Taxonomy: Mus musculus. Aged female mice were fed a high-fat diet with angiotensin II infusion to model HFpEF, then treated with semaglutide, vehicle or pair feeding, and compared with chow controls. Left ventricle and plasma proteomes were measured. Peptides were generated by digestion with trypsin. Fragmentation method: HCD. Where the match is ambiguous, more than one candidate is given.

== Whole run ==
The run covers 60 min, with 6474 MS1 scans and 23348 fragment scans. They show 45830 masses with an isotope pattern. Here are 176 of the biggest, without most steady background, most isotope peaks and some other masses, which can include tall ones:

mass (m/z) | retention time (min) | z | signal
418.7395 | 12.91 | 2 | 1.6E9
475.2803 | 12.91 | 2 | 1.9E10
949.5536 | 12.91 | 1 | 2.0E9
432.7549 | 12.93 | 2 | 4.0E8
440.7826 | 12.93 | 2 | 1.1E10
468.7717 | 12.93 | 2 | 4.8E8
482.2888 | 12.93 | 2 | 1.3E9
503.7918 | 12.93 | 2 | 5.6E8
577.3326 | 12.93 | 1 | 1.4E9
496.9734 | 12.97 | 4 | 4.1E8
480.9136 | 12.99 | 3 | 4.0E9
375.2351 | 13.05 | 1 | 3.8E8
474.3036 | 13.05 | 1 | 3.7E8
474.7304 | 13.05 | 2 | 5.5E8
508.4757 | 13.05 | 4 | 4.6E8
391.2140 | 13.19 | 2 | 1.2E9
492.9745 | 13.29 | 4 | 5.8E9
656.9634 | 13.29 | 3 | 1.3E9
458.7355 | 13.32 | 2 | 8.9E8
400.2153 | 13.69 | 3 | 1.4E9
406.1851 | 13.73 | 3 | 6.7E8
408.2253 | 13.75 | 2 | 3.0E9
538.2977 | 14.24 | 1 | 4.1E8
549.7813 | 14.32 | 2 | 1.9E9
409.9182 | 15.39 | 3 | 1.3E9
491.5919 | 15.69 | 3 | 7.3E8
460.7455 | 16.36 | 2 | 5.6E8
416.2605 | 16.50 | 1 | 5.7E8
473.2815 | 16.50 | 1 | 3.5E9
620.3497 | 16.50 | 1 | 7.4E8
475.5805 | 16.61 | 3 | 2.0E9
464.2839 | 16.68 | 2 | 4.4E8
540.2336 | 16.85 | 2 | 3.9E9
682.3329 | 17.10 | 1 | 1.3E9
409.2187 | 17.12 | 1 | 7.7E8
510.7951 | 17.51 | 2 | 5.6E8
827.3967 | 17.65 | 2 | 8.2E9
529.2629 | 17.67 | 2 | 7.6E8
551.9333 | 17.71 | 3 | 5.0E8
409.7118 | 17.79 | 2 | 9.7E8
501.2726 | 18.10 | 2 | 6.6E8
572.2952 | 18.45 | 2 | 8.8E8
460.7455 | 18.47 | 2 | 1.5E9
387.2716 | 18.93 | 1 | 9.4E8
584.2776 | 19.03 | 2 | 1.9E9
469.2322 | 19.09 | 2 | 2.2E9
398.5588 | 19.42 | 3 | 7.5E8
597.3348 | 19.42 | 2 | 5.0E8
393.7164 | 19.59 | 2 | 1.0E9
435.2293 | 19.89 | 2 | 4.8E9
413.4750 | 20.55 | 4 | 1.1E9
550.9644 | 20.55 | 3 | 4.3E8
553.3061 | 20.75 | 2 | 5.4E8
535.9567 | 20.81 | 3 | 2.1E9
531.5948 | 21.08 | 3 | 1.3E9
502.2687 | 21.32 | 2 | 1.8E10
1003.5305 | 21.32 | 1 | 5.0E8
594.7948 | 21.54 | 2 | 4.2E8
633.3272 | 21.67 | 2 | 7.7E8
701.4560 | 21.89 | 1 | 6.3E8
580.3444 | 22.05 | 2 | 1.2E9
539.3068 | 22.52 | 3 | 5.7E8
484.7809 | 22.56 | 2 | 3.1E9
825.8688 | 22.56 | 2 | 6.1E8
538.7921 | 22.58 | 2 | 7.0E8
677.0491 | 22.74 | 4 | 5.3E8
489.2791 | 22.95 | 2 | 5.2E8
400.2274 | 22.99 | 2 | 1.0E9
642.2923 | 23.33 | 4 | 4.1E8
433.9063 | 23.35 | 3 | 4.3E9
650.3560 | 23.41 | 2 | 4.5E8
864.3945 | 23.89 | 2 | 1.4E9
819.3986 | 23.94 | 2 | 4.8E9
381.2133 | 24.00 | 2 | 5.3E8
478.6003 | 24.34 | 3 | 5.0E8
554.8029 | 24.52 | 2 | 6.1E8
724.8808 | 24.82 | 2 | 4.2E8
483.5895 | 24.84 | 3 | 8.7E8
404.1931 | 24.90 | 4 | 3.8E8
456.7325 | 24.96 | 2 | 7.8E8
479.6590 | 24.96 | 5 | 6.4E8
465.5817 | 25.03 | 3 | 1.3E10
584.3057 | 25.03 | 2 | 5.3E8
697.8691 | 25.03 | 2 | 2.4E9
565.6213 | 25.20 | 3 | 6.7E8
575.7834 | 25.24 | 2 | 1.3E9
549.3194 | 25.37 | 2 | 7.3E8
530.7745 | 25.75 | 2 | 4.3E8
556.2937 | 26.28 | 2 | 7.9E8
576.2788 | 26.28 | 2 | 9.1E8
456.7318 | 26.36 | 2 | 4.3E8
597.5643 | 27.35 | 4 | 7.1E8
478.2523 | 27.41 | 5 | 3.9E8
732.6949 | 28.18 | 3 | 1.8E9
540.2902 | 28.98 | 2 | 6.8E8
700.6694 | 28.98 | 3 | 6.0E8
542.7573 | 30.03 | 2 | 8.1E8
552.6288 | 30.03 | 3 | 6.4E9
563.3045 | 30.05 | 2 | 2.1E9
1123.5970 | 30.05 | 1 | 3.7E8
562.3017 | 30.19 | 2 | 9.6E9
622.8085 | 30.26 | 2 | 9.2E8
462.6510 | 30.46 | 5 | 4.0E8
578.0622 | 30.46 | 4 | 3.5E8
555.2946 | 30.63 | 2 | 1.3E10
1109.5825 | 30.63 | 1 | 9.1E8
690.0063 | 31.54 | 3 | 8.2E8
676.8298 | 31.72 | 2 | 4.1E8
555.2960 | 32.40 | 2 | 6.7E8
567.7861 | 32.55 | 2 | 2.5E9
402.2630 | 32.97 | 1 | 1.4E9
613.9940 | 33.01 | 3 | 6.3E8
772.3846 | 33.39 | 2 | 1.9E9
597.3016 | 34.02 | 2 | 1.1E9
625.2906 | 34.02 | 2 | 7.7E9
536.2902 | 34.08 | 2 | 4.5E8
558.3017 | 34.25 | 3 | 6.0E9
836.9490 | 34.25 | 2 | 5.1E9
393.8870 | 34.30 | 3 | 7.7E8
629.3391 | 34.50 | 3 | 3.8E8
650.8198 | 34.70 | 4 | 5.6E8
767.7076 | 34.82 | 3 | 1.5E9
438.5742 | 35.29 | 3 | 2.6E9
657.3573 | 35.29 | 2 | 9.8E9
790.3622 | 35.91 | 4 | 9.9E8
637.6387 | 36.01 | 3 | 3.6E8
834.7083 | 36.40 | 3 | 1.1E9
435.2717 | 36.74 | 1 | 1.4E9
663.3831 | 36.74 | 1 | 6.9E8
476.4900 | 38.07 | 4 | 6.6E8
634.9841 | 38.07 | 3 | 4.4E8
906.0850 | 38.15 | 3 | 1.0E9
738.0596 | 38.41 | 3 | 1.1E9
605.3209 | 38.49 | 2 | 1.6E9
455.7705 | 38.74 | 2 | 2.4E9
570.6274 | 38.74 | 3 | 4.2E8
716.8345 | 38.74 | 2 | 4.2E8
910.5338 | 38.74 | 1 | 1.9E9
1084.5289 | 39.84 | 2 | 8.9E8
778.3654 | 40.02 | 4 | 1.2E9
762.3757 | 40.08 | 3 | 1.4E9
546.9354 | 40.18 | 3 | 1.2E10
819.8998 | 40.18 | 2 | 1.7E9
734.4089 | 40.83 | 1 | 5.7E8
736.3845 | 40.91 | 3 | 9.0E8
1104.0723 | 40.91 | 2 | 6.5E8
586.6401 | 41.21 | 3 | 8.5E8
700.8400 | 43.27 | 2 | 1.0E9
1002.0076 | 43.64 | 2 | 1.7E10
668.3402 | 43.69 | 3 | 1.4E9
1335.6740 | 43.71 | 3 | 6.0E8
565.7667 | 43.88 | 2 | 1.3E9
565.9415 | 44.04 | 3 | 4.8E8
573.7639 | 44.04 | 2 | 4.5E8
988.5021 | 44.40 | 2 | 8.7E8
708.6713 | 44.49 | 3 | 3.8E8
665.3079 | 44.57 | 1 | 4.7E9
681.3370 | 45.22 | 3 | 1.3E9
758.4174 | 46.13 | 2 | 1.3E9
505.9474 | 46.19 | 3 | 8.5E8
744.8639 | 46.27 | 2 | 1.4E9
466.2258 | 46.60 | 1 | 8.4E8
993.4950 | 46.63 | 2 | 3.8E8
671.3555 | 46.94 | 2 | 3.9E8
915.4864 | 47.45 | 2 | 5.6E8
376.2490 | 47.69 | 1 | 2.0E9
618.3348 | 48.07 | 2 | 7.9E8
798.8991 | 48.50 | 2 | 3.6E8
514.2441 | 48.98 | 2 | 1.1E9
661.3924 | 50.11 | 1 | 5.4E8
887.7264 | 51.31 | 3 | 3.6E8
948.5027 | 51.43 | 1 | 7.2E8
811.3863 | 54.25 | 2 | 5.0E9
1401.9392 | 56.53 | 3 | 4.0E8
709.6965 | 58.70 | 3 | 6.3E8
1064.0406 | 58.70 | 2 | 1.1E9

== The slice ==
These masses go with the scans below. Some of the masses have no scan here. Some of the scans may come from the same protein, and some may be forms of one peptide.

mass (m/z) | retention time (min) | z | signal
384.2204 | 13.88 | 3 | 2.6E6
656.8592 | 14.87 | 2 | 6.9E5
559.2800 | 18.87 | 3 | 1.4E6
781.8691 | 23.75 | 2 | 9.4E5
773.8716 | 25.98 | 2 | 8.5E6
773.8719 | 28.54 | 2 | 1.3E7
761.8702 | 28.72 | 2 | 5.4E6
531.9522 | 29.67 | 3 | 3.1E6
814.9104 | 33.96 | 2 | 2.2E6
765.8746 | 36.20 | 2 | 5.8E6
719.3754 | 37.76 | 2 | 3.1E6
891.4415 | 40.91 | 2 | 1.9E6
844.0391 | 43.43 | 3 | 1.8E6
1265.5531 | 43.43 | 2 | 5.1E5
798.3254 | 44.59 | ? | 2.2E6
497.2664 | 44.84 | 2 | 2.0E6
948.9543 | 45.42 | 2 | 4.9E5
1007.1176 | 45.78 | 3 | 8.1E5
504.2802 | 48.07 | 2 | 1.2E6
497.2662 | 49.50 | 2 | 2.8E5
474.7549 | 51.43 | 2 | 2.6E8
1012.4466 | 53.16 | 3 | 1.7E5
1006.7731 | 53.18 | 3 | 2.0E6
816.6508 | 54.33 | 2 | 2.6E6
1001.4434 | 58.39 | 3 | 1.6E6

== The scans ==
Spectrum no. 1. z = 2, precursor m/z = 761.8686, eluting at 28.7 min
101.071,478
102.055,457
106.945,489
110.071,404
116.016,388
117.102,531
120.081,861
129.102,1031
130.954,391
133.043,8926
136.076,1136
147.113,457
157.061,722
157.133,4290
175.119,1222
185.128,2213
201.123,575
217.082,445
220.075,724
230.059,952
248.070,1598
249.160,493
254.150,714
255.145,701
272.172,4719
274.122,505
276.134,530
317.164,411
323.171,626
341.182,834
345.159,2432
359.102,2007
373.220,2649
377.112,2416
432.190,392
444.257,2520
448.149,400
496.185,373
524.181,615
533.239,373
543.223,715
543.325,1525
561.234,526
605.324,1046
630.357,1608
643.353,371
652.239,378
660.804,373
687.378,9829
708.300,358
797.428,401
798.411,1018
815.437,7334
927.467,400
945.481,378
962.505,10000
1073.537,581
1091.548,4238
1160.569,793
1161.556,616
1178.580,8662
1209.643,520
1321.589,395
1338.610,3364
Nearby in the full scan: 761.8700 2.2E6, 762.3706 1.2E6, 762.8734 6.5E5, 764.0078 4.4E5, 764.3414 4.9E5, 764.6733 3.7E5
Suggested sequence: ALC(+57.02)SEFQGSVATPR (99%)
Annotated peaks:
mz,ion
101.071,imm. Q
102.055,imm. E
120.081,imm. F
133.043,imm. C(cam)
157.133,a2
175.119,y1
185.128,b2
217.082,SE internal
220.075,C(+57.02)S-CO internal
230.059,C(+57.02)S-H2O internal
248.070,C(+57.02)S internal
255.145,y2-NH3
272.172,y2
274.122,LC(+57.02) internal
276.134,FQ internal
317.164,a3
345.159,b3
359.102,C(+57.02)SE-H2O internal
373.220,y3
377.112,C(+57.02)SE internal
432.190,b4
444.257,y4
524.181,C(+57.02)SEF internal
533.239,a5
543.223,b5-H2O
543.325,y5
561.234,b5
630.357,y6
660.804,y12-H2O++
687.378,y7
708.300,b6
797.428,y8-H2O
798.411,y8-NH3
815.437,y8
945.481,y9-NH3
962.505,y9
1073.537,y10-H2O
1091.548,y10
1160.569,y11-H2O
1161.556,y11-NH3
1178.580,y11
1321.589,y12-NH3
1338.610,y12

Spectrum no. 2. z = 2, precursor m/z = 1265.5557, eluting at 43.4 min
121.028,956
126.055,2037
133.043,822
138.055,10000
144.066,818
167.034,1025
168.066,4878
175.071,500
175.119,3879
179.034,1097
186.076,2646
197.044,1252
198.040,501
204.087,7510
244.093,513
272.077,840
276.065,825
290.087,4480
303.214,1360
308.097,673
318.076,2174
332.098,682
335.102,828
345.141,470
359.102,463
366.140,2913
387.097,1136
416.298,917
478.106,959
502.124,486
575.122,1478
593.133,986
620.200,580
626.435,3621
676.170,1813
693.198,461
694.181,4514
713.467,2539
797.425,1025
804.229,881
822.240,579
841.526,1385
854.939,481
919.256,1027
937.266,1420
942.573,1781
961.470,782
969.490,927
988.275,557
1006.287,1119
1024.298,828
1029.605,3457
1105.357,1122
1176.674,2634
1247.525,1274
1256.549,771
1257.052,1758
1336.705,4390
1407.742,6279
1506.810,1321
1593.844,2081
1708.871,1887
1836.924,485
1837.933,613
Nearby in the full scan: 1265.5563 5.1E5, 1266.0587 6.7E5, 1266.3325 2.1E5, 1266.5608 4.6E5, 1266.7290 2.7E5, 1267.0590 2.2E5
Suggested sequence: (+27.99)-EC(+57.02)C(+57.02)DTQDSVAC(+57.02)FSTQSPLLKR (90%)
Annotated peaks:
mz,ion
133.043,imm. C(cam)
175.119,y1
244.093,QD internal
276.065,C(+57.02)D internal
303.214,y2
318.076,b2
345.141,DTQ internal
416.298,y3
478.106,b3
575.122,b4-H2O
593.133,b4
626.435,y5
676.170,b5-H2O
694.181,b5
713.467,y6
797.425,y14++
804.229,b6-H2O
822.240,b6
841.526,y7
854.939,y15++
919.256,b7-H2O
937.266,b7
942.573,y8
969.490,y17++
1006.287,b8-H2O
1024.298,b8
1029.605,y9
1105.357,b9-H2O
1176.674,y10
1256.549,prec-H2O++
1257.052,prec-NH3++
1336.705,y11
1407.742,y12
1506.810,y13
1593.844,y14
1708.871,y15
1836.924,y16
1837.933,y16 isotope

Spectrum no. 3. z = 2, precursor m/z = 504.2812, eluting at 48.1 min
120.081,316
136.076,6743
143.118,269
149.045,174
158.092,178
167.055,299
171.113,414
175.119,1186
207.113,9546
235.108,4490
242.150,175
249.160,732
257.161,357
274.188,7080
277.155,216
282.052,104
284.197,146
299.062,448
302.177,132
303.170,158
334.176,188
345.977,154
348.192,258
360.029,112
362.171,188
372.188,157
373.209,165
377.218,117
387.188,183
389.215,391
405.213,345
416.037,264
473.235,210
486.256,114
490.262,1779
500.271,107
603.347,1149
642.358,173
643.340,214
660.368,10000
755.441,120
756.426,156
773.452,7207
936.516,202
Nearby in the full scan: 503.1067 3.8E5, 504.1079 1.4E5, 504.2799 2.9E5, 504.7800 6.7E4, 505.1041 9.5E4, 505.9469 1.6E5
Suggested sequence: AYLGITDVR (99%)
Annotated peaks:
mz,ion
136.076,imm. Y
143.118,LG-CO internal
158.092,y1-NH3
171.113,LG internal
175.119,y1
207.113,a2
235.108,b2
249.160,YL-CO internal
257.161,y2-NH3
274.188,y2
277.155,YL internal
284.197,LGI internal
302.177,y5++
334.176,YLG internal
348.192,b3
372.188,y3-NH3
377.218,a4
387.188,GITD internal
389.215,y3
405.213,b4
473.235,y4-NH3
490.262,y4
603.347,y5
642.358,y6-H2O
643.340,y6-NH3
660.368,y6
755.441,y7-H2O
756.426,y7-NH3
773.452,y7
936.516,y8

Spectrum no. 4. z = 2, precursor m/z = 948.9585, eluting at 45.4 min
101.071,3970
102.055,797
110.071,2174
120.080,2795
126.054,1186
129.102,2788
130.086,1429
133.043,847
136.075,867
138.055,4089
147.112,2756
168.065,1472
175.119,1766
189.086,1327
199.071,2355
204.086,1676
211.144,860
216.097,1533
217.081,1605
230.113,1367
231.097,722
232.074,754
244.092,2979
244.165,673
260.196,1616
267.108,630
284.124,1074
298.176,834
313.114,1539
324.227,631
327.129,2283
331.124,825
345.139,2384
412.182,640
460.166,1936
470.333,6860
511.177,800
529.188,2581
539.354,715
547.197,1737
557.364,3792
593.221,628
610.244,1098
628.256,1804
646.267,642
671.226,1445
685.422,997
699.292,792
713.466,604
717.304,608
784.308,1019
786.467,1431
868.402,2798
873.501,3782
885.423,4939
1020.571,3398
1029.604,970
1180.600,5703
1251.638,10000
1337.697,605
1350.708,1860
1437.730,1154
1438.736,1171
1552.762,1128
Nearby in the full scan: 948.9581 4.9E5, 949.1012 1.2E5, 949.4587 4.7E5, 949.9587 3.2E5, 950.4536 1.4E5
Suggested sequence: DTQDSVAC(+57.02)FSTQSPLLK (99%)
Annotated peaks:
mz,ion
101.071,imm. Q
120.080,imm. F
129.102,y1-H2O
130.086,y1-NH3
133.043,imm. C(cam)
147.112,y1
189.086,a2
199.071,b2-H2O
211.144,PL internal
216.097,QS internal
217.081,b2
230.113,TQ internal
232.074,AC(+57.02) internal
244.092,QD internal
260.196,y2
298.176,SPL internal
313.114,QDS-H2O internal
324.227,PLL internal
327.129,b3-H2O
331.124,QDS internal
345.139,b3
460.166,b4
470.333,y4
529.188,b5-H2O
539.354,y5-H2O
547.197,b5
557.364,y5
628.256,b6-H2O
646.267,b6
685.422,y6
699.292,b7-H2O
717.304,b7
786.467,y7
873.501,y8
1020.571,y9
1180.600,y10
1251.638,y11
1350.708,y12
1437.730,y13
1438.736,y13 isotope
1552.762,y14

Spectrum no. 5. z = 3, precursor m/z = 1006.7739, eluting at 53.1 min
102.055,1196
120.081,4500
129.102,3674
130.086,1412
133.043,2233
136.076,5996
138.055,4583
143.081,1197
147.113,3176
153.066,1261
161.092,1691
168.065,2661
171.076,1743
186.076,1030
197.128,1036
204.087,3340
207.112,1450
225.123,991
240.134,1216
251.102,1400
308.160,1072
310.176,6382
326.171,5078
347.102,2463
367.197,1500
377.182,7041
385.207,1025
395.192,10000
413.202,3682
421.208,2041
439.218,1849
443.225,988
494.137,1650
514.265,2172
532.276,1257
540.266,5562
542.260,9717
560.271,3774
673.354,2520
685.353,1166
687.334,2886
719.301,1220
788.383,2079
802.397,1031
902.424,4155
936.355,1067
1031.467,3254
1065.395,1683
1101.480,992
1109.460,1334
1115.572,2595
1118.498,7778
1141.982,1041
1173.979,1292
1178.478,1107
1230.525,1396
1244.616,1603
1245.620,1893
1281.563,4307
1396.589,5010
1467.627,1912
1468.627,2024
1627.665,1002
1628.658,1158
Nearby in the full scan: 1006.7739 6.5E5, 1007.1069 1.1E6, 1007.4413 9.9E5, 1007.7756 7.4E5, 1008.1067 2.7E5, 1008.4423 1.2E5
Suggested sequence: (-17.03)-QLTSFIEKGQEM(+15.99)C(+57.02)ADYSENTFTEYK (99%)
Annotated peaks:
mz,ion
102.055,imm. E
120.081,imm. F
129.102,y1-H2O
130.086,y1-NH3
133.043,imm. C(cam)
136.076,imm. Y
147.113,y1
197.128,a2
207.112,b2-H2O
225.123,b2
251.102,YS internal
308.160,b3-H2O
310.176,y2
326.171,b3
347.102,C(+57.02)AD internal
385.207,a4
395.192,b4-H2O
413.202,b4
421.208,y3-H2O
439.218,y3
443.225,EKGQ internal
494.137,M(+15.99)C(+57.02)AD internal
532.276,a5
540.266,y4
542.260,b5-H2O
560.271,b5
673.354,b6
687.334,y5
788.383,y6
802.397,b7
902.424,y7
1031.467,y8
1101.480,y9-NH3
1115.572,b10
1118.498,y9
1244.616,b11
1245.620,b11 isotope
1281.563,y10
1396.589,y11
1467.627,y12
1468.627,y12 isotope
1627.665,y13
1628.658,y13 isotope

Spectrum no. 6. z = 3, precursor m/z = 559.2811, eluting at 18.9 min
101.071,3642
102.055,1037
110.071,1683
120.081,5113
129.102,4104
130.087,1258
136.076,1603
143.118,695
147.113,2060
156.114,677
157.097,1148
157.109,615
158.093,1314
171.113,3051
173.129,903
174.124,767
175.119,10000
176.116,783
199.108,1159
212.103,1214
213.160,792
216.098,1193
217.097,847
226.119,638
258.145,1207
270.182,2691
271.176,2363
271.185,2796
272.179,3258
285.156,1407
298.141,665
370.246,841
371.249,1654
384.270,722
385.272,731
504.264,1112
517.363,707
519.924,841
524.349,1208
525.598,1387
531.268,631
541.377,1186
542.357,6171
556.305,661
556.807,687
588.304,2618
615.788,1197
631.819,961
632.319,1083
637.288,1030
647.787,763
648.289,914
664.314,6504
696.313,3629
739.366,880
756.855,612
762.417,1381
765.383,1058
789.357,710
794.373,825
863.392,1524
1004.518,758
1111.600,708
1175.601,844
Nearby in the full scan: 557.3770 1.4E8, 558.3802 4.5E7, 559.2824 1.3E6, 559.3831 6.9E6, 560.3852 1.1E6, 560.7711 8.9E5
Suggested sequence: TPNTSPAELKDM(+15.99)VEK (99%)
Annotated peaks:
mz,ion
102.055,imm. E
129.102,y1-H2O
130.087,y1-NH3
147.113,y1
171.113,a2
199.108,b2
258.145,y2-H2O
285.156,a3
504.264,y8++
525.598,y14+++
531.268,y9-NH3++
556.305,y10-CH4SO++
556.807,y10-CH4SO++ isotope
588.304,y10++
631.819,y11++
632.319,y11++ isotope
637.288,y5
739.366,y13++
756.855,b14-NH3++
765.383,y6
1111.600,y10-CH4SO
1175.601,y10

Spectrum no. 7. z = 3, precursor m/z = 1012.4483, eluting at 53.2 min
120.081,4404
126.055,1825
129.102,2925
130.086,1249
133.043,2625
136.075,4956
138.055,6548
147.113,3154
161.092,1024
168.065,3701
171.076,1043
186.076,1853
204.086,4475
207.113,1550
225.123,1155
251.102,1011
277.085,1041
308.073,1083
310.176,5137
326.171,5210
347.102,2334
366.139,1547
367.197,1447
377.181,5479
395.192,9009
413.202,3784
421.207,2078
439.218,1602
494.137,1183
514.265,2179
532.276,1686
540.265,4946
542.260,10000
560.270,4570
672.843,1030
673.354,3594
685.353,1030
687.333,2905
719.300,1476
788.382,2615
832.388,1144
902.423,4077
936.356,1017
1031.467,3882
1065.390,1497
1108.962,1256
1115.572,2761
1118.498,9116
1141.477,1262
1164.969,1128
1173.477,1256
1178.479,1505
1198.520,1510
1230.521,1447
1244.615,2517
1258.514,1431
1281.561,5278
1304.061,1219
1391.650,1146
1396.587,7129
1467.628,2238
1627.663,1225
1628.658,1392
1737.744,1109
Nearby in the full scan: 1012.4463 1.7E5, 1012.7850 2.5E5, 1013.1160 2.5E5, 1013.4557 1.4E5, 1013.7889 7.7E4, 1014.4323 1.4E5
Compared with scan 5, the neutral mass is about 17.02 Da heavier. Recurring here: scan 5's y6, y7, y8, y9, y10, y11, y12 and y13.
Suggested sequence: QLTSFIEKGQEM(+15.99)C(+57.02)ADYSENTFTEYK (99%)
Annotated peaks:
mz,ion
120.081,imm. F
129.102,y1-H2O
130.086,y1-NH3
133.043,imm. C(cam)
136.075,imm. Y
147.113,y1
225.123,b2-NH3
251.102,YS internal
277.085,EM(+15.99) internal
308.073,M(+15.99)C(+57.02) internal
310.176,y2
326.171,b3-NH3
347.102,C(+57.02)AD internal
413.202,b4-NH3
421.207,y3-H2O
439.218,y3
494.137,M(+15.99)C(+57.02)AD internal
540.265,y4
560.270,b5-NH3
673.354,b6-NH3
687.333,y5
788.382,y6
902.423,y7
1031.467,y8
1108.962,y18++
1115.572,b10-NH3
1118.498,y9
1141.477,y19-CH4SO++
1164.969,y19-NH3++
1173.477,y19++
1244.615,b11-NH3
1281.561,y10
1391.650,b12-NH3
1396.587,y11
1467.628,y12
1627.663,y13
1628.658,y13 isotope
1737.744,b15-NH3

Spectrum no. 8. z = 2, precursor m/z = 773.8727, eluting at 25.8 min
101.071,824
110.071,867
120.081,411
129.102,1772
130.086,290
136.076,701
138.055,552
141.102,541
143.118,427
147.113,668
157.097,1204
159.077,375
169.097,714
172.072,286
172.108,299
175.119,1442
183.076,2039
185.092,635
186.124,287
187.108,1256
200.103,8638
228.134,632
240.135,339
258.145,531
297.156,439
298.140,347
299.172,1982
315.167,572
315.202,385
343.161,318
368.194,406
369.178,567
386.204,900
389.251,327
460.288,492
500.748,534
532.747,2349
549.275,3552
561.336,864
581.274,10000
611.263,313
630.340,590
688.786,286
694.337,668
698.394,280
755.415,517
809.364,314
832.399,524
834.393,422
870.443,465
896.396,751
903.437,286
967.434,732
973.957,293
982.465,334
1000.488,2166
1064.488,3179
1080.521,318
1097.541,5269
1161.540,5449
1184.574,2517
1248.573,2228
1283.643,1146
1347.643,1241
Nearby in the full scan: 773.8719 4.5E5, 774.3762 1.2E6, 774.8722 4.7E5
Suggested sequence: AQVSPPASDM(+15.99)LQMR (65%); AQVSPPASDMLQM(+15.99)R (35%)
The fragments leave the site open.
Annotated peaks, assuming the first:
mz,ion
101.071,imm. Q
141.102,PA-CO internal
157.097,SP-CO internal
159.077,AS internal
169.097,PA internal
172.108,a2
175.119,y1
183.076,b2-NH3
185.092,SP internal
187.108,VS internal
200.103,b2
228.134,QV internal
297.156,QVS-H2O internal
299.172,b3
315.167,QVS internal
368.194,b4-H2O
369.178,b4-NH3
386.204,b4
500.748,y9-CH4SO++
532.747,y9++
549.275,y10-CH4SO++
581.274,y10++
630.340,y5-CH4SO
694.337,y5
809.364,y6
832.399,y7-CH4SO
896.396,y7
903.437,y8-CH4SO
967.434,y8
1000.488,y9-CH4SO
1064.488,y9
1097.541,y10-CH4SO
1161.540,y10
1184.574,y11-CH4SO
1248.573,y11
1283.643,y12-CH4SO
1347.643,y12

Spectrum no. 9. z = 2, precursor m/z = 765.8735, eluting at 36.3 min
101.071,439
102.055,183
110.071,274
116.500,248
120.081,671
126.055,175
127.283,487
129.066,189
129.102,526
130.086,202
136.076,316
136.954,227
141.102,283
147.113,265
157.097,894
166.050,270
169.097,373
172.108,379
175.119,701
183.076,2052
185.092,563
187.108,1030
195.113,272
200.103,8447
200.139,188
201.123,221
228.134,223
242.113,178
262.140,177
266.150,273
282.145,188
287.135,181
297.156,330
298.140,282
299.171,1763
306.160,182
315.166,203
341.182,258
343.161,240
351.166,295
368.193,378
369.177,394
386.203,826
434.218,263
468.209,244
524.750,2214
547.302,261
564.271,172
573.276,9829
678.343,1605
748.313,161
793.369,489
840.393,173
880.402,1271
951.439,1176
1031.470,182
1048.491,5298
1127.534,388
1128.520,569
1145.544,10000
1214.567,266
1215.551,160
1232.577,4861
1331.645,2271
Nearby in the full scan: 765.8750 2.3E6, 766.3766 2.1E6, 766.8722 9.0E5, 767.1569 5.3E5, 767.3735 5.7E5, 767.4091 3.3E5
Suggested sequence: AQVSPPASDMLQMR (99%)
Annotated peaks:
mz,ion
101.071,imm. Q
141.102,PA-CO internal
157.097,SP-CO internal
169.097,PA internal
172.108,a2
175.119,y1
183.076,b2-NH3
185.092,SP internal
187.108,VS internal
195.113,PP internal
200.103,b2
200.139,QV-CO internal
228.134,QV internal
266.150,PPA internal
282.145,b3-NH3
297.156,QVS-H2O internal
299.171,b3
306.160,y2
315.166,QVS internal
368.193,b4-H2O
369.177,b4-NH3
386.203,b4
434.218,y3
468.209,PPASD internal
524.750,y9++
547.302,y4
564.271,y10-H2O++
573.276,y10++
678.343,y5
793.369,y6
880.402,y7
951.439,y8
1031.470,y9-NH3
1048.491,y9
1127.534,y10-H2O
1128.520,y10-NH3
1145.544,y10
1214.567,y11-H2O
1215.551,y11-NH3
1232.577,y11
1331.645,y12

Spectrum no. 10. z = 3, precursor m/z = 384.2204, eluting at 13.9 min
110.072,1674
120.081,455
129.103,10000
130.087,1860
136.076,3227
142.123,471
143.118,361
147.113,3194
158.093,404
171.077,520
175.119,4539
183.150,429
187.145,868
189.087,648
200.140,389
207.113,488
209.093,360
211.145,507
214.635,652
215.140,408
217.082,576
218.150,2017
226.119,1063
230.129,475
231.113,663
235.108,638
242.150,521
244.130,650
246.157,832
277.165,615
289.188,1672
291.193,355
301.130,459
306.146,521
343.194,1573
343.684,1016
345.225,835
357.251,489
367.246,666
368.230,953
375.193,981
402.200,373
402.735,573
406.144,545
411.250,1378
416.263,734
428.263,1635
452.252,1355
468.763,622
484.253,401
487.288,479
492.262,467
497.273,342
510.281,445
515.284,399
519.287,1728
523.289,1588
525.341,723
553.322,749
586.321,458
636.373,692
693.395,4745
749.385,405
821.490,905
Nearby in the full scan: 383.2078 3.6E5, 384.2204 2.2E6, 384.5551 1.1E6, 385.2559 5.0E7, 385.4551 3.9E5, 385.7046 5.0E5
Suggested sequence: ITDKGLAYAAK (99%)
Annotated peaks:
mz,ion
129.103,y1-H2O
130.087,y1-NH3
136.076,imm. Y
147.113,y1
187.145,a2
200.140,y2-H2O
215.140,b2
218.150,y2
242.150,GLA internal
289.188,y3
306.146,AYA internal
402.200,TDKG internal
402.735,y8-NH3++
411.250,y8++
452.252,y4
468.763,y9++
487.288,a5
497.273,b5-H2O
510.281,y10-H2O++
515.284,b5
519.287,y10++
523.289,y5
636.373,y6
693.395,y7
821.490,y8

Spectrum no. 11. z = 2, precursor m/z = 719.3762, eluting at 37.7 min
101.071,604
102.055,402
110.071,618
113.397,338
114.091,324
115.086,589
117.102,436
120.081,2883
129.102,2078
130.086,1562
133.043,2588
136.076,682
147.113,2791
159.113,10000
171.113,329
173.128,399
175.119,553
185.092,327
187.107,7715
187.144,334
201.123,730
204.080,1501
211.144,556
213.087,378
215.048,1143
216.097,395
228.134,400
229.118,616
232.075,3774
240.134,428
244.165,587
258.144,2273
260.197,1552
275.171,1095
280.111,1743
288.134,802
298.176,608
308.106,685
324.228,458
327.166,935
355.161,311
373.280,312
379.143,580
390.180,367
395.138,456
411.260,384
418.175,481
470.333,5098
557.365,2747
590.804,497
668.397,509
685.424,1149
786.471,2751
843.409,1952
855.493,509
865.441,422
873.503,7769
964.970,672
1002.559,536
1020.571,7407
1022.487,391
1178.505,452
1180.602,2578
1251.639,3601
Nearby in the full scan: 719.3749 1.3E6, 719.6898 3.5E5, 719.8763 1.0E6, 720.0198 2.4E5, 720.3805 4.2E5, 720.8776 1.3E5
Against scan 4, this peptide measures about 459.16 Da lighter. Shared peaks include scan 4's y4, y5, y6, y7, y8, y9, y10 and y11. Shifted by that mass: that scan's b6 to 187.107 (b2 here), b7 to 258.144 (b3 here).
Suggested sequence: SVAC(+57.02)FSTQSPLLK (99%)
Annotated peaks:
mz,ion
101.071,imm. Q
120.081,imm. F
129.102,y1-H2O
130.086,y1-NH3
133.043,imm. C(cam)
147.113,y1
159.113,a2
171.113,VA internal
185.092,SP internal
187.107,b2
204.080,AC(+57.02)-CO internal
211.144,PL internal
216.097,QS internal
232.075,AC(+57.02) internal
240.134,b3-H2O
258.144,b3
260.197,y2
280.111,C(+57.02)F-CO internal
298.176,SPL internal
308.106,C(+57.02)F internal
324.228,PLL internal
373.280,y3
379.143,AC(+57.02)F internal
390.180,a4
395.138,C(+57.02)FS internal
411.260,SPLL internal
418.175,b4
470.333,y4
557.365,y5
590.804,y10++
668.397,y6-NH3
685.424,y6
786.471,y7
855.493,y8-H2O
873.503,y8
1002.559,y9-H2O
1020.571,y9
1180.602,y10
1251.639,y11

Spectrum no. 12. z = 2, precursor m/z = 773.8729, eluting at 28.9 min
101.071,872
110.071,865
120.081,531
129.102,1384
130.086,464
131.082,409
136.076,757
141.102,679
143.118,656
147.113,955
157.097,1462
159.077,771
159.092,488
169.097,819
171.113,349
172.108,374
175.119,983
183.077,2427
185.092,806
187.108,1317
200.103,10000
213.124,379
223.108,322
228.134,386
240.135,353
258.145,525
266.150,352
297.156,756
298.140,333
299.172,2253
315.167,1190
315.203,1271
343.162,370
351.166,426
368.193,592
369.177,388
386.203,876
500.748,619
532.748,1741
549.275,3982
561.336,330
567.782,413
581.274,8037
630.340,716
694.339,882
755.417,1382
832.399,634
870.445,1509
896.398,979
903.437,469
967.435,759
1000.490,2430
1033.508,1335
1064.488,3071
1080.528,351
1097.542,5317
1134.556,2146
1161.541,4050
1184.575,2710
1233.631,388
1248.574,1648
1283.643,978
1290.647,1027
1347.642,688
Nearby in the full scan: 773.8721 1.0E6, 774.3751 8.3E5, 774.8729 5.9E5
Compared with scan 9, the neutral mass is about 16.00 Da heavier. Recurring here: that scan's b2, b3, b4 and y1. Shifted by that mass, divided by the ion's charge: that scan's y5 to 694.339, y7 to 896.398, y8 to 967.435, y9 to 1064.488, y9++ to 532.748.
Suggested sequence: AQVSPPASDM(+15.99)LQMR (55%); AQVSPPASDMLQM(+15.99)R (40%)
The fragments leave the site open.
Annotated peaks, assuming the first:
mz,ion
101.071,imm. Q
131.082,AS-CO internal
141.102,PA-CO internal
157.097,SP-CO internal
159.077,AS internal
169.097,PA internal
172.108,a2
175.119,y1
183.077,b2-NH3
185.092,SP internal
187.108,VS internal
200.103,b2
228.134,QV internal
266.150,PPA internal
297.156,QVS-H2O internal
299.172,b3
315.167,QVS internal
368.193,b4-H2O
369.177,b4-NH3
386.203,b4
500.748,y9-CH4SO++
532.748,y9++
549.275,y10-CH4SO++
581.274,y10++
630.340,y5-CH4SO
694.339,y5
832.399,y7-CH4SO
896.398,y7
903.437,y8-CH4SO
967.435,y8
1000.490,y9-CH4SO
1064.488,y9
1097.542,y10-CH4SO
1161.541,y10
1184.575,y11-CH4SO
1248.574,y11
1283.643,y12-CH4SO
1347.642,y12

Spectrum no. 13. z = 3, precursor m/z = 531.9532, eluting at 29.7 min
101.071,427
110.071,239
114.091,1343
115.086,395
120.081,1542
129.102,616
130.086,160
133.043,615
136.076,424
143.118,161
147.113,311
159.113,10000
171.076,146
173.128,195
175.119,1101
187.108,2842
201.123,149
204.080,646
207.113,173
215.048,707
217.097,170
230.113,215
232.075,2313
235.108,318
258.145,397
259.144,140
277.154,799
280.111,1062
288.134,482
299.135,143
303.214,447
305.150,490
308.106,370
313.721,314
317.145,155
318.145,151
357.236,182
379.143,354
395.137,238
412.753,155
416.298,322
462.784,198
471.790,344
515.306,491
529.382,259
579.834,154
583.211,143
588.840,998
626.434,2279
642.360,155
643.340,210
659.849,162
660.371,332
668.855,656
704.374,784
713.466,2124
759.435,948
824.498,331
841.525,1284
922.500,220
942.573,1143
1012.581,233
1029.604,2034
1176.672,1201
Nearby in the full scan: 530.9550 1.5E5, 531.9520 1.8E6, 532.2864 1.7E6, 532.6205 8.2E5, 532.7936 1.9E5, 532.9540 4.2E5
Compared with scan 11, the neutral mass is about 156.10 Da heavier. Recurring here: scan 11's b2 and b3. Shifted by that mass: that scan's y1 to 303.214 (y2 here), y2 to 416.298 (y3 here), y3 to 529.382 (y4 here), y4 to 626.434 (y5 here), y5 to 713.466 (y6 here).
Suggested sequence: SVAC(+57.02)FSTQSPLLKR (99%)
Annotated peaks:
mz,ion
101.071,imm. Q
120.081,imm. F
133.043,imm. C(cam)
159.113,a2
175.119,y1
187.108,b2
204.080,AC(+57.02)-CO internal
207.113,FS-CO internal
217.097,FS-H2O internal
230.113,TQ internal
232.075,AC(+57.02) internal
235.108,FS internal
258.145,b3
280.111,C(+57.02)F-CO internal
299.135,STQ-H2O internal
303.214,y2
308.106,C(+57.02)F internal
313.721,y5++
317.145,STQ internal
357.236,y6++
379.143,AC(+57.02)F internal
395.137,C(+57.02)FS internal
412.753,y7-NH3++
416.298,y3
462.784,y8-H2O++
471.790,y8++
515.306,y9++
529.382,y4
579.834,y10-H2O++
588.840,y10++
626.434,y5
659.849,y11-H2O++
668.855,y11++
704.374,y12++
713.466,y6
824.498,y7-NH3
841.525,y7
942.573,y8
1012.581,y9-NH3
1029.604,y9
1176.672,y10

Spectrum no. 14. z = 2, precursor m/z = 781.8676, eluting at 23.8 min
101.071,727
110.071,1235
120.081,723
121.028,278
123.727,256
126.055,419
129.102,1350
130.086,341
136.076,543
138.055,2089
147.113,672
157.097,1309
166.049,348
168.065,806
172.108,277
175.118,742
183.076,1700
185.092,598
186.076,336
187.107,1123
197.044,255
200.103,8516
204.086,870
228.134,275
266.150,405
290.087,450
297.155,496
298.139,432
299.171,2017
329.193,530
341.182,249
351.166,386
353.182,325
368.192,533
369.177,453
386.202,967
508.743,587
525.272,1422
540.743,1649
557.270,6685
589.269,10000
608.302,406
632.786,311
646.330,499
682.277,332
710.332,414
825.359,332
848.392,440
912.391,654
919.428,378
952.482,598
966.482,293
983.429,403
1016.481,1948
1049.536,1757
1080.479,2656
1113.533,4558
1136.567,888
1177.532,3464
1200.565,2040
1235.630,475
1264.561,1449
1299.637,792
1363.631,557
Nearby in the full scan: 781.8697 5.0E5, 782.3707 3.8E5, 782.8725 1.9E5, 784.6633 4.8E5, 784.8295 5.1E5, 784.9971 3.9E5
Compared with scan 9, the neutral mass is about 31.99 Da heavier. Recurring here: scan 9's b2, b3, b4 and y1. Shifted by that mass: that scan's y5 to 710.332, y6 to 825.359, y7 to 912.391, y8 to 983.429, y9 to 1080.479.
Suggested sequence: AQVSPPASDM(+15.99)LQM(+15.99)R (99%)
Annotated peaks:
mz,ion
101.071,imm. Q
157.097,SP-CO internal
172.108,a2
175.118,y1
183.076,b2-NH3
185.092,SP internal
187.107,VS internal
200.103,b2
228.134,QV internal
266.150,PPA internal
299.171,b3
353.182,SPPA internal
368.192,b4-H2O
369.177,b4-NH3
386.202,b4
508.743,y9-CH4SO++
540.743,y9++
557.270,y10-CH4SO++
589.269,y10++
632.786,y11++
646.330,y5-CH4SO
710.332,y5
825.359,y6
848.392,y7-CH4SO
912.391,y7
919.428,y8-CH4SO
983.429,y8
1016.481,y9-CH4SO
1080.479,y9
1113.533,y10-CH4SO
1177.532,y10
1200.565,y11-CH4SO
1264.561,y11
1299.637,y12-CH4SO
1363.631,y12

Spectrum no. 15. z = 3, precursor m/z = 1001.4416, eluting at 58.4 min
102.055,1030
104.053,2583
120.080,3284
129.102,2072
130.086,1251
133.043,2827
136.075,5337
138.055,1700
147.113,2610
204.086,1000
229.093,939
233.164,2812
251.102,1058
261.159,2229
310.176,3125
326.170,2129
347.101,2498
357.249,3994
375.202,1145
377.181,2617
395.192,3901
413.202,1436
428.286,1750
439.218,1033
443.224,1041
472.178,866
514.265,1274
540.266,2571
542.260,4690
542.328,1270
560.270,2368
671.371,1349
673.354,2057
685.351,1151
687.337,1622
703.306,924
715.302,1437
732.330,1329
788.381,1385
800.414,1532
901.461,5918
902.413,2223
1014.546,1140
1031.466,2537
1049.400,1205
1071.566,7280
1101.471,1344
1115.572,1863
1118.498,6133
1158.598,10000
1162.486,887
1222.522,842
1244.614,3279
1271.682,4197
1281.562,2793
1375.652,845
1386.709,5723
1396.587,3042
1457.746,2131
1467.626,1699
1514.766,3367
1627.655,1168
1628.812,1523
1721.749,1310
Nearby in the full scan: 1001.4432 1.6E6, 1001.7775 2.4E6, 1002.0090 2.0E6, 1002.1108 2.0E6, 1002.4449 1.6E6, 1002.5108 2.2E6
Compared with scan 5, this peptide measures about 16.00 Da lighter. Recurring here: that scan's y5, y6, y8, y9, y10, y11, y12 and y13.
Suggested sequence: (-17.03)-QLTSFIEKGQEMC(+57.02)ADYSENTFTEYK (99%)
Annotated peaks:
mz,ion
102.055,imm. E
104.053,imm. M
120.080,imm. F
129.102,y1-H2O
130.086,y1-NH3
133.043,imm. C(cam)
136.075,imm. Y
147.113,y1
251.102,YS internal
310.176,y2
326.170,b3
347.101,C(+57.02)AD internal
395.192,b4-H2O
413.202,b4
439.218,y3
443.224,EKGQ internal
540.266,y4
542.260,b5-H2O
560.270,b5
673.354,b6
687.337,y5
788.381,y6
1031.466,y8
1101.471,y9-NH3
1115.572,b10
1118.498,y9
1244.614,b11
1281.562,y10
1375.652,b12
1396.587,y11
1467.626,y12
1627.655,y13
1721.749,b15
Likely also present: IFNNGADLSGITEENAPLK (2+, m/z 1002.01): b2 261.159, y3 357.249, b3 375.202, y4 428.286, y5 542.328, y6 671.371, b7 732.330, y7 800.414, y8 901.461, y9 1014.546, y10 1071.566, y11 1158.598, y12 1271.682, y13 1386.709, y14 1457.746, y15 1514.766, y16 1628.812

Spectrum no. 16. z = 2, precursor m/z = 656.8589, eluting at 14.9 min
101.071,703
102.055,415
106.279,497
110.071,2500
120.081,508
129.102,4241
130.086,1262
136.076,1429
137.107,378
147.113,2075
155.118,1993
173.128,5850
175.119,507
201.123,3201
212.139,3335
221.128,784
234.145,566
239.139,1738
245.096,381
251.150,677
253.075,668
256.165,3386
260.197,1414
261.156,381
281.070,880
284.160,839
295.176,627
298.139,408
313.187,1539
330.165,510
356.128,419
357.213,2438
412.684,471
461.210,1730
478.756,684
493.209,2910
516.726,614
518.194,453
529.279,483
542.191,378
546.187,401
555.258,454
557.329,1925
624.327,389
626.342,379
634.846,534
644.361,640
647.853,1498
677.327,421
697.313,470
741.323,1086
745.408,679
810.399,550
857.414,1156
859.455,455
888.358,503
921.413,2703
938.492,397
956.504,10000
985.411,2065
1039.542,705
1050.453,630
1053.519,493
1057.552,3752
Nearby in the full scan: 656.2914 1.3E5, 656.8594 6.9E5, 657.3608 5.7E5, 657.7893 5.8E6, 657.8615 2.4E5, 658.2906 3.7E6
Suggested sequence: (+26.02)-TKTPNTSPAELK (50%); something else (50%)
Annotated peaks:
mz,ion
102.055,imm. E
129.102,y1-H2O
130.086,y1-NH3
147.113,y1
239.139,b2-NH3
256.165,b2
260.197,y2
298.139,PAE internal
357.213,b3
478.756,y9++
529.279,y10++
557.329,y5
644.361,y6
647.853,prec-H2O++
745.408,y7
859.455,y8
938.492,y9-H2O
956.504,y9
1039.542,y10-H2O
1053.519,b10
1057.552,y10

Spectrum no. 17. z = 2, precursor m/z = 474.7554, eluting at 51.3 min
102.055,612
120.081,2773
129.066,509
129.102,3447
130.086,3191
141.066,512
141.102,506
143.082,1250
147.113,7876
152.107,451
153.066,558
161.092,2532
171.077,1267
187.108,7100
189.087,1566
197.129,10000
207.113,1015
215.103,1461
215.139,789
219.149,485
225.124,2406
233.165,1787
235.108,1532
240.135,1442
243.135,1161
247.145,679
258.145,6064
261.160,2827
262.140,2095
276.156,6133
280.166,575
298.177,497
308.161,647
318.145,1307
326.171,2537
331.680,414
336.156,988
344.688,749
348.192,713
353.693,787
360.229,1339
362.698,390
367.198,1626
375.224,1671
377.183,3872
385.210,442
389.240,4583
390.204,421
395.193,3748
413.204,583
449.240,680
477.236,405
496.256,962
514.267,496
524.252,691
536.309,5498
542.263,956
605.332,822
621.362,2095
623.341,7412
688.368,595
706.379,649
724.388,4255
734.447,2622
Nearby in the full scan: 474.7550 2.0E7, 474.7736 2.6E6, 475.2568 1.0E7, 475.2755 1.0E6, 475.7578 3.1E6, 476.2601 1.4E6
Relative to scan 15, this peptide measures about 2053.81 Da lighter. Shared peaks include that scan's b3, b4 and y1.
Suggested sequence: Q(-17.03)LTSFIEK (70%); something else (30%)
Annotated peaks:
mz,ion
102.055,imm. E
120.081,imm. F
129.102,y1-H2O
130.086,y1-NH3
147.113,y1
161.092,TS-CO internal
171.077,TS-H2O internal
189.087,TS internal
197.129,a2
207.113,b2-H2O
215.139,LT internal
225.124,b2
233.165,FI-CO internal
235.108,SF internal
243.135,IE internal
258.145,y2-H2O
261.160,FI internal
276.156,y2
298.177,a3
308.161,b3-H2O
318.145,TSF-H2O internal
326.171,b3
336.156,TSF internal
348.192,SFI internal
353.693,y6-H2O++
362.698,y6++
385.210,a4
389.240,y3
390.204,FIE internal
395.193,b4-H2O
413.204,b4
449.240,LTSF internal
477.236,SFIE internal
536.309,y4
542.263,b5-H2O
605.332,y5-H2O
623.341,y5
706.379,y6-H2O
724.388,y6

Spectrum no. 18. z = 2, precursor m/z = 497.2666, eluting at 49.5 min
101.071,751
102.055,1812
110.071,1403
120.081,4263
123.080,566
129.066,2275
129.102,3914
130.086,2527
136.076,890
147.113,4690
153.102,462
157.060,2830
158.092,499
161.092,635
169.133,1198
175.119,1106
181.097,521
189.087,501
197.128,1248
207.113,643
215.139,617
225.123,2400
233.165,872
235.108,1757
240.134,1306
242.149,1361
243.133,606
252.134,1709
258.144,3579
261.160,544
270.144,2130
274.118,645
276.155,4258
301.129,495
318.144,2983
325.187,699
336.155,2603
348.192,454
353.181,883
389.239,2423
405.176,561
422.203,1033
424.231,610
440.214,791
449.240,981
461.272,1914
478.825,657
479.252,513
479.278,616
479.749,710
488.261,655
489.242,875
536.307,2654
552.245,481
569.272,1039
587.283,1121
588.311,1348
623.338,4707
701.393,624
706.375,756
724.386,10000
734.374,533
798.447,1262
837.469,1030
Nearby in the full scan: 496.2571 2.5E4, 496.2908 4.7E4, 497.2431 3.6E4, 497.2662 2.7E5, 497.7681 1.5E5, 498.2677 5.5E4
Suggested sequence: (+27.99)-QLTSFIEK (90%)
Annotated peaks:
mz,ion
101.071,imm. Q
102.055,imm. E
120.081,imm. F
129.066,a1
129.102,y1-H2O
130.086,y1-NH3
147.113,y1
157.060,b1
161.092,TS-CO internal
189.087,TS internal
197.128,LT-H2O internal
207.113,SF-CO internal
215.139,LT internal
225.123,IE-H2O internal
233.165,FI-CO internal
235.108,SF internal
242.149,a2
243.133,IE internal
252.134,b2-H2O
258.144,y2-H2O
261.160,FI internal
270.144,b2
276.155,y2
318.144,TSF-H2O internal
336.155,TSF internal
348.192,SFI internal
353.181,b3-H2O
389.239,y3
440.214,b4-H2O
449.240,LTSF internal
488.261,prec-H2O++
536.307,y4
587.283,b5-H2O
623.338,y5
706.375,y6-H2O
724.386,y6
837.469,y7

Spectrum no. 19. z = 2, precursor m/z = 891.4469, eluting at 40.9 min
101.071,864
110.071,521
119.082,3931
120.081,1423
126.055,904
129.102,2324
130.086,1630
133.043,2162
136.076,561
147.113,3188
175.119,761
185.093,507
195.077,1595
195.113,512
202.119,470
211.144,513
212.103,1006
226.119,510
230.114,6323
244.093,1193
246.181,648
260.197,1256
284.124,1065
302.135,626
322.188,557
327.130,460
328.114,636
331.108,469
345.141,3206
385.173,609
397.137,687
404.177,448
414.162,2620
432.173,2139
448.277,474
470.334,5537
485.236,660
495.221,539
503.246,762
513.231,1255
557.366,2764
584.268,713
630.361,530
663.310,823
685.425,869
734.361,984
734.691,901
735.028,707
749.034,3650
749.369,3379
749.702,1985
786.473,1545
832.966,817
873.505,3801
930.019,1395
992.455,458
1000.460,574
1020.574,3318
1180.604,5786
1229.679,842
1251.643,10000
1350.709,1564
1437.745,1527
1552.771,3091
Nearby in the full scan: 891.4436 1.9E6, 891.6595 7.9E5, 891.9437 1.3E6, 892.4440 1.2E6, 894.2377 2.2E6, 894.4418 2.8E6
Relative to scan 4, the neutral mass is about 115.02 Da lighter. Recurring here: scan 4's y7, y8, y9, y10, y11, y12, y13 and y14. Moved by the same mass: that scan's b3 to 230.114 (b2 here), b4 to 345.141 (b3 here), b5 to 432.173 (b4 here).
Suggested sequence: TQDSVAC(+57.02)FSTQSPLLK (90%)
Annotated peaks:
mz,ion
101.071,imm. Q
120.081,imm. F
129.102,y1-H2O
130.086,y1-NH3
133.043,imm. C(cam)
147.113,y1
185.093,SP internal
202.119,a2
211.144,PL internal
212.103,b2-H2O
230.114,b2
244.093,QD internal
260.197,y2
284.124,DSV-H2O internal
302.135,DSV internal
327.130,b3-H2O
328.114,b3-NH3
345.141,b3
404.177,a4
414.162,b4-H2O
432.173,b4
470.334,y4
513.231,b5-H2O
557.366,y5
584.268,b6-H2O
685.425,y6
786.473,y7
873.505,y8
1020.574,y9
1180.604,y10
1251.643,y11
1350.709,y12
1437.745,y13
1552.771,y14

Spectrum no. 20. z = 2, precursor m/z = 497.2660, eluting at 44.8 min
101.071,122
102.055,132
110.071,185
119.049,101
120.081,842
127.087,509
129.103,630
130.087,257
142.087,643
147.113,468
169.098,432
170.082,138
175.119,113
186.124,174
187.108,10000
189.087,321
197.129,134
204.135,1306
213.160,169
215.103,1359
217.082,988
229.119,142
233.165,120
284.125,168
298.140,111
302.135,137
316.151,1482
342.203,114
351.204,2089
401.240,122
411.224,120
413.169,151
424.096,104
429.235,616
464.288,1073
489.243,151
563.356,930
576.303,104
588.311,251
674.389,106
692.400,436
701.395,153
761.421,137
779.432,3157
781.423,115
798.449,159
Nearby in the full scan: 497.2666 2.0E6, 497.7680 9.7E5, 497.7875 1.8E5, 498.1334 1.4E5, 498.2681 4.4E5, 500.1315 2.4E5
Suggested sequence: DVSEVLFGK (99%)
Annotated peaks:
mz,ion
102.055,imm. E
120.081,imm. F
129.103,y1-H2O
130.087,y1-NH3
147.113,y1
186.124,y2-H2O
187.108,a2
189.087,SE-CO internal
204.135,y2
213.160,VL internal
215.103,b2
217.082,SE internal
229.119,EV internal
284.125,b3-H2O
298.140,VSE-H2O internal
302.135,b3
316.151,VSE internal
342.203,EVL internal
351.204,y3
413.169,b4-H2O
429.235,SEVL internal
464.288,y4
563.356,y5
674.389,y6-H2O
692.400,y6
761.421,y7-H2O
779.432,y7

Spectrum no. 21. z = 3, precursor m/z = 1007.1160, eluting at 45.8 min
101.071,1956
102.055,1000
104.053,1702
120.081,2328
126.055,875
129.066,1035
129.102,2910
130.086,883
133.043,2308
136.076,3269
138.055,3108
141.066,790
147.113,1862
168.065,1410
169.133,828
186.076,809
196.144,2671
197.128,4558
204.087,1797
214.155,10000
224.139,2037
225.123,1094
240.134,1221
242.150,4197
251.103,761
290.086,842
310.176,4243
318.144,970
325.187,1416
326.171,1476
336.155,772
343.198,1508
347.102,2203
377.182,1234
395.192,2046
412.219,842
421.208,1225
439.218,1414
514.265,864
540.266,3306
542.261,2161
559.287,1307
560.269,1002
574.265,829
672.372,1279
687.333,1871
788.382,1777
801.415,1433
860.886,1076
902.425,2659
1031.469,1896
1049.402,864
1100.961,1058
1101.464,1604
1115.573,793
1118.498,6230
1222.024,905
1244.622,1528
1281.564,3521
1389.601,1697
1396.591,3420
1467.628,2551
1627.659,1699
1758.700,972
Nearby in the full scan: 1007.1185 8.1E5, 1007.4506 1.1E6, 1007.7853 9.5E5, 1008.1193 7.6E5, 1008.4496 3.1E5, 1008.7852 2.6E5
Against scan 7, the neutral mass is about 16.00 Da lighter. Shared peaks include scan 7's y6, y7, y8, y9, y10, y11, y12 and y13. Shifted by that mass, divided by the ion's charge: that scan's y18++ to 1100.961.
Suggested sequence: QLTSFIEKGQEMC(+57.02)ADYSENTFTEYK (99%)
Annotated peaks:
mz,ion
101.071,a1
102.055,imm. E
104.053,imm. M
120.081,imm. F
129.102,y1-H2O
130.086,y1-NH3
133.043,imm. C(cam)
136.076,imm. Y
147.113,y1
214.155,a2
224.139,b2-H2O
225.123,b2-NH3
242.150,b2
251.103,YS internal
310.176,y2
318.144,TSF-H2O internal
325.187,b3-H2O
326.171,b3-NH3
336.155,TSF internal
343.198,b3
347.102,C(+57.02)AD internal
412.219,b4-H2O
421.208,y3-H2O
439.218,y3
540.266,y4
559.287,b5-H2O
560.269,b5-NH3
672.372,b6-H2O
687.333,y5
788.382,y6
801.415,b7-H2O
860.886,b15-H2O++
902.425,y7
1031.469,y8
1100.961,y18++
1101.464,y9-NH3
1115.573,b10-NH3
1118.498,y9
1222.024,y20++
1244.622,b11-NH3
1281.564,y10
1389.601,y23++
1396.591,y11
1467.628,y12
1627.659,y13
1758.700,y14

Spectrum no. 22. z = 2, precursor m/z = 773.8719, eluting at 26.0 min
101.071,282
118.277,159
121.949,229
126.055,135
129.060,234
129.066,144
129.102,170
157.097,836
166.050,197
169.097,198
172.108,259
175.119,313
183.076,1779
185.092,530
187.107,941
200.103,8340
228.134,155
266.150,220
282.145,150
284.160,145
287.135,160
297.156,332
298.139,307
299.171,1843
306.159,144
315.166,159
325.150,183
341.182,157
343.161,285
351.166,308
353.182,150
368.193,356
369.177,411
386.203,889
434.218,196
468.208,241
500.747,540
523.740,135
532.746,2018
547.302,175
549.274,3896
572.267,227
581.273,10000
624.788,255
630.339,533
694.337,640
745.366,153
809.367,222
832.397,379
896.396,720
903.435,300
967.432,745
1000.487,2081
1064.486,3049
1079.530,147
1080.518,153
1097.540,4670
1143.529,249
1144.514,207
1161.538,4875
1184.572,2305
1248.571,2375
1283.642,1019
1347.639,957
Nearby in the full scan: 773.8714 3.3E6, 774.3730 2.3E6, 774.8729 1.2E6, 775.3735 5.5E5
Against scan 14, this peptide measures about 15.99 Da lighter. Recurring here: scan 14's b2, b3, b4 and y1. Moved by the same mass: that scan's y5 to 694.337, y6 to 809.367, y7 to 896.396, y8 to 967.432, y9 to 1064.486.
Suggested sequence: AQVSPPASDM(+15.99)LQMR (99%)
Annotated peaks:
mz,ion
101.071,imm. Q
157.097,SP-CO internal
169.097,PA internal
172.108,a2
175.119,y1
183.076,b2-NH3
185.092,SP internal
187.107,VS internal
200.103,b2
228.134,QV internal
266.150,PPA internal
282.145,b3-NH3
284.160,VSP internal
297.156,QVS-H2O internal
299.171,b3
306.159,y2
315.166,QVS internal
353.182,SPPA internal
368.193,b4-H2O
369.177,b4-NH3
386.203,b4
434.218,y3
468.208,PPASD internal
500.747,y9-CH4SO++
523.740,y9-H2O++
532.746,y9++
547.302,y4
549.274,y10-CH4SO++
572.267,y10-H2O++
581.273,y10++
624.788,y11++
630.339,y5-CH4SO
694.337,y5
745.366,y6-CH4SO
809.367,y6
832.397,y7-CH4SO
896.396,y7
903.435,y8-CH4SO
967.432,y8
1000.487,y9-CH4SO
1064.486,y9
1097.540,y10-CH4SO
1143.529,y10-H2O
1144.514,y10-NH3
1161.538,y10
1184.572,y11-CH4SO
1248.571,y11
1283.642,y12-CH4SO
1347.639,y12

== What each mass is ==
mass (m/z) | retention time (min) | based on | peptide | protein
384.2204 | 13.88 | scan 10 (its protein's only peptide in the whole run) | ITDKGLAYAAK | Lbp (rests on one peptide)
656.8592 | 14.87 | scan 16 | (+26.02)-TKTPNTSPAELK (uncertain) | Gc, if the peptide is right
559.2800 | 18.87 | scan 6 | TPNTSPAELKDM(+15.99)VEK | Gc
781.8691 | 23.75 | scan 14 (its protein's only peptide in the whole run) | AQVSPPASDM(+15.99)LQM(+15.99)R | Pi16 (rests on one peptide)
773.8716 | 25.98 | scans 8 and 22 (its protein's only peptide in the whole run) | AQVSPPASDM(+15.99)LQMR | Pi16 (rests on one peptide)
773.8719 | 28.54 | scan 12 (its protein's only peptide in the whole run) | AQVSPPASDM(+15.99)LQMR (site uncertain) | Pi16 (rests on one peptide)
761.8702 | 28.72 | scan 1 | ALC(+57.02)SEFQGSVATPR | Mbl2
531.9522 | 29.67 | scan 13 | SVAC(+57.02)FSTQSPLLKR | Gc
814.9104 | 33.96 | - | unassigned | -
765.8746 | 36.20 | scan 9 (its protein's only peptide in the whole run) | AQVSPPASDMLQMR | Pi16 (rests on one peptide)
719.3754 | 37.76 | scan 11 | SVAC(+57.02)FSTQSPLLK | Gc
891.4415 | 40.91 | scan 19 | TQDSVAC(+57.02)FSTQSPLLK | Gc
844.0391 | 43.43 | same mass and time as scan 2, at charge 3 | (+27.99)-EC(+57.02)C(+57.02)DTQDSVAC(+57.02)FSTQSPLLKR | Gc
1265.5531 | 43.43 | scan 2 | (+27.99)-EC(+57.02)C(+57.02)DTQDSVAC(+57.02)FSTQSPLLKR | Gc
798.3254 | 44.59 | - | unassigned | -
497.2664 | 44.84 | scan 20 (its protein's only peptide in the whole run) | DVSEVLFGK | Arsg (rests on one peptide)
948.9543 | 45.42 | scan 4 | DTQDSVAC(+57.02)FSTQSPLLK | Gc
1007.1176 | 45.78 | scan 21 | QLTSFIEKGQEMC(+57.02)ADYSENTFTEYK | Gc
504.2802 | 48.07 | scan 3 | AYLGITDVR | Mbl2
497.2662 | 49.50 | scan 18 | (+27.99)-QLTSFIEK | Gc
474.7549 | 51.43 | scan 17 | Q(-17.03)LTSFIEK (uncertain) | Gc, if the peptide is right
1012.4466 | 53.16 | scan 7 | QLTSFIEKGQEM(+15.99)C(+57.02)ADYSENTFTEYK | Gc
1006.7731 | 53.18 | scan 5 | (-17.03)-QLTSFIEKGQEM(+15.99)C(+57.02)ADYSENTFTEYK | Gc
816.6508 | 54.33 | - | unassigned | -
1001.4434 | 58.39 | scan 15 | (-17.03)-QLTSFIEKGQEMC(+57.02)ADYSENTFTEYK | Gc

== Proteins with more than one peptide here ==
- Scans 1 and 3: 2 peptides of Mannose-binding protein C (Mbl2, P41317). These scans cover residues 149-162 and 178-186 of its 244 residues.
- Scans 2, 4, 5, 6, 7, 11, 13, 15, 18, 19 and 21: 8 peptides of Vitamin D-binding protein (Gc, P21614). These scans cover residues 374-419 and 430-444 of its 476 residues. Scans 16 and 17 may belong here too.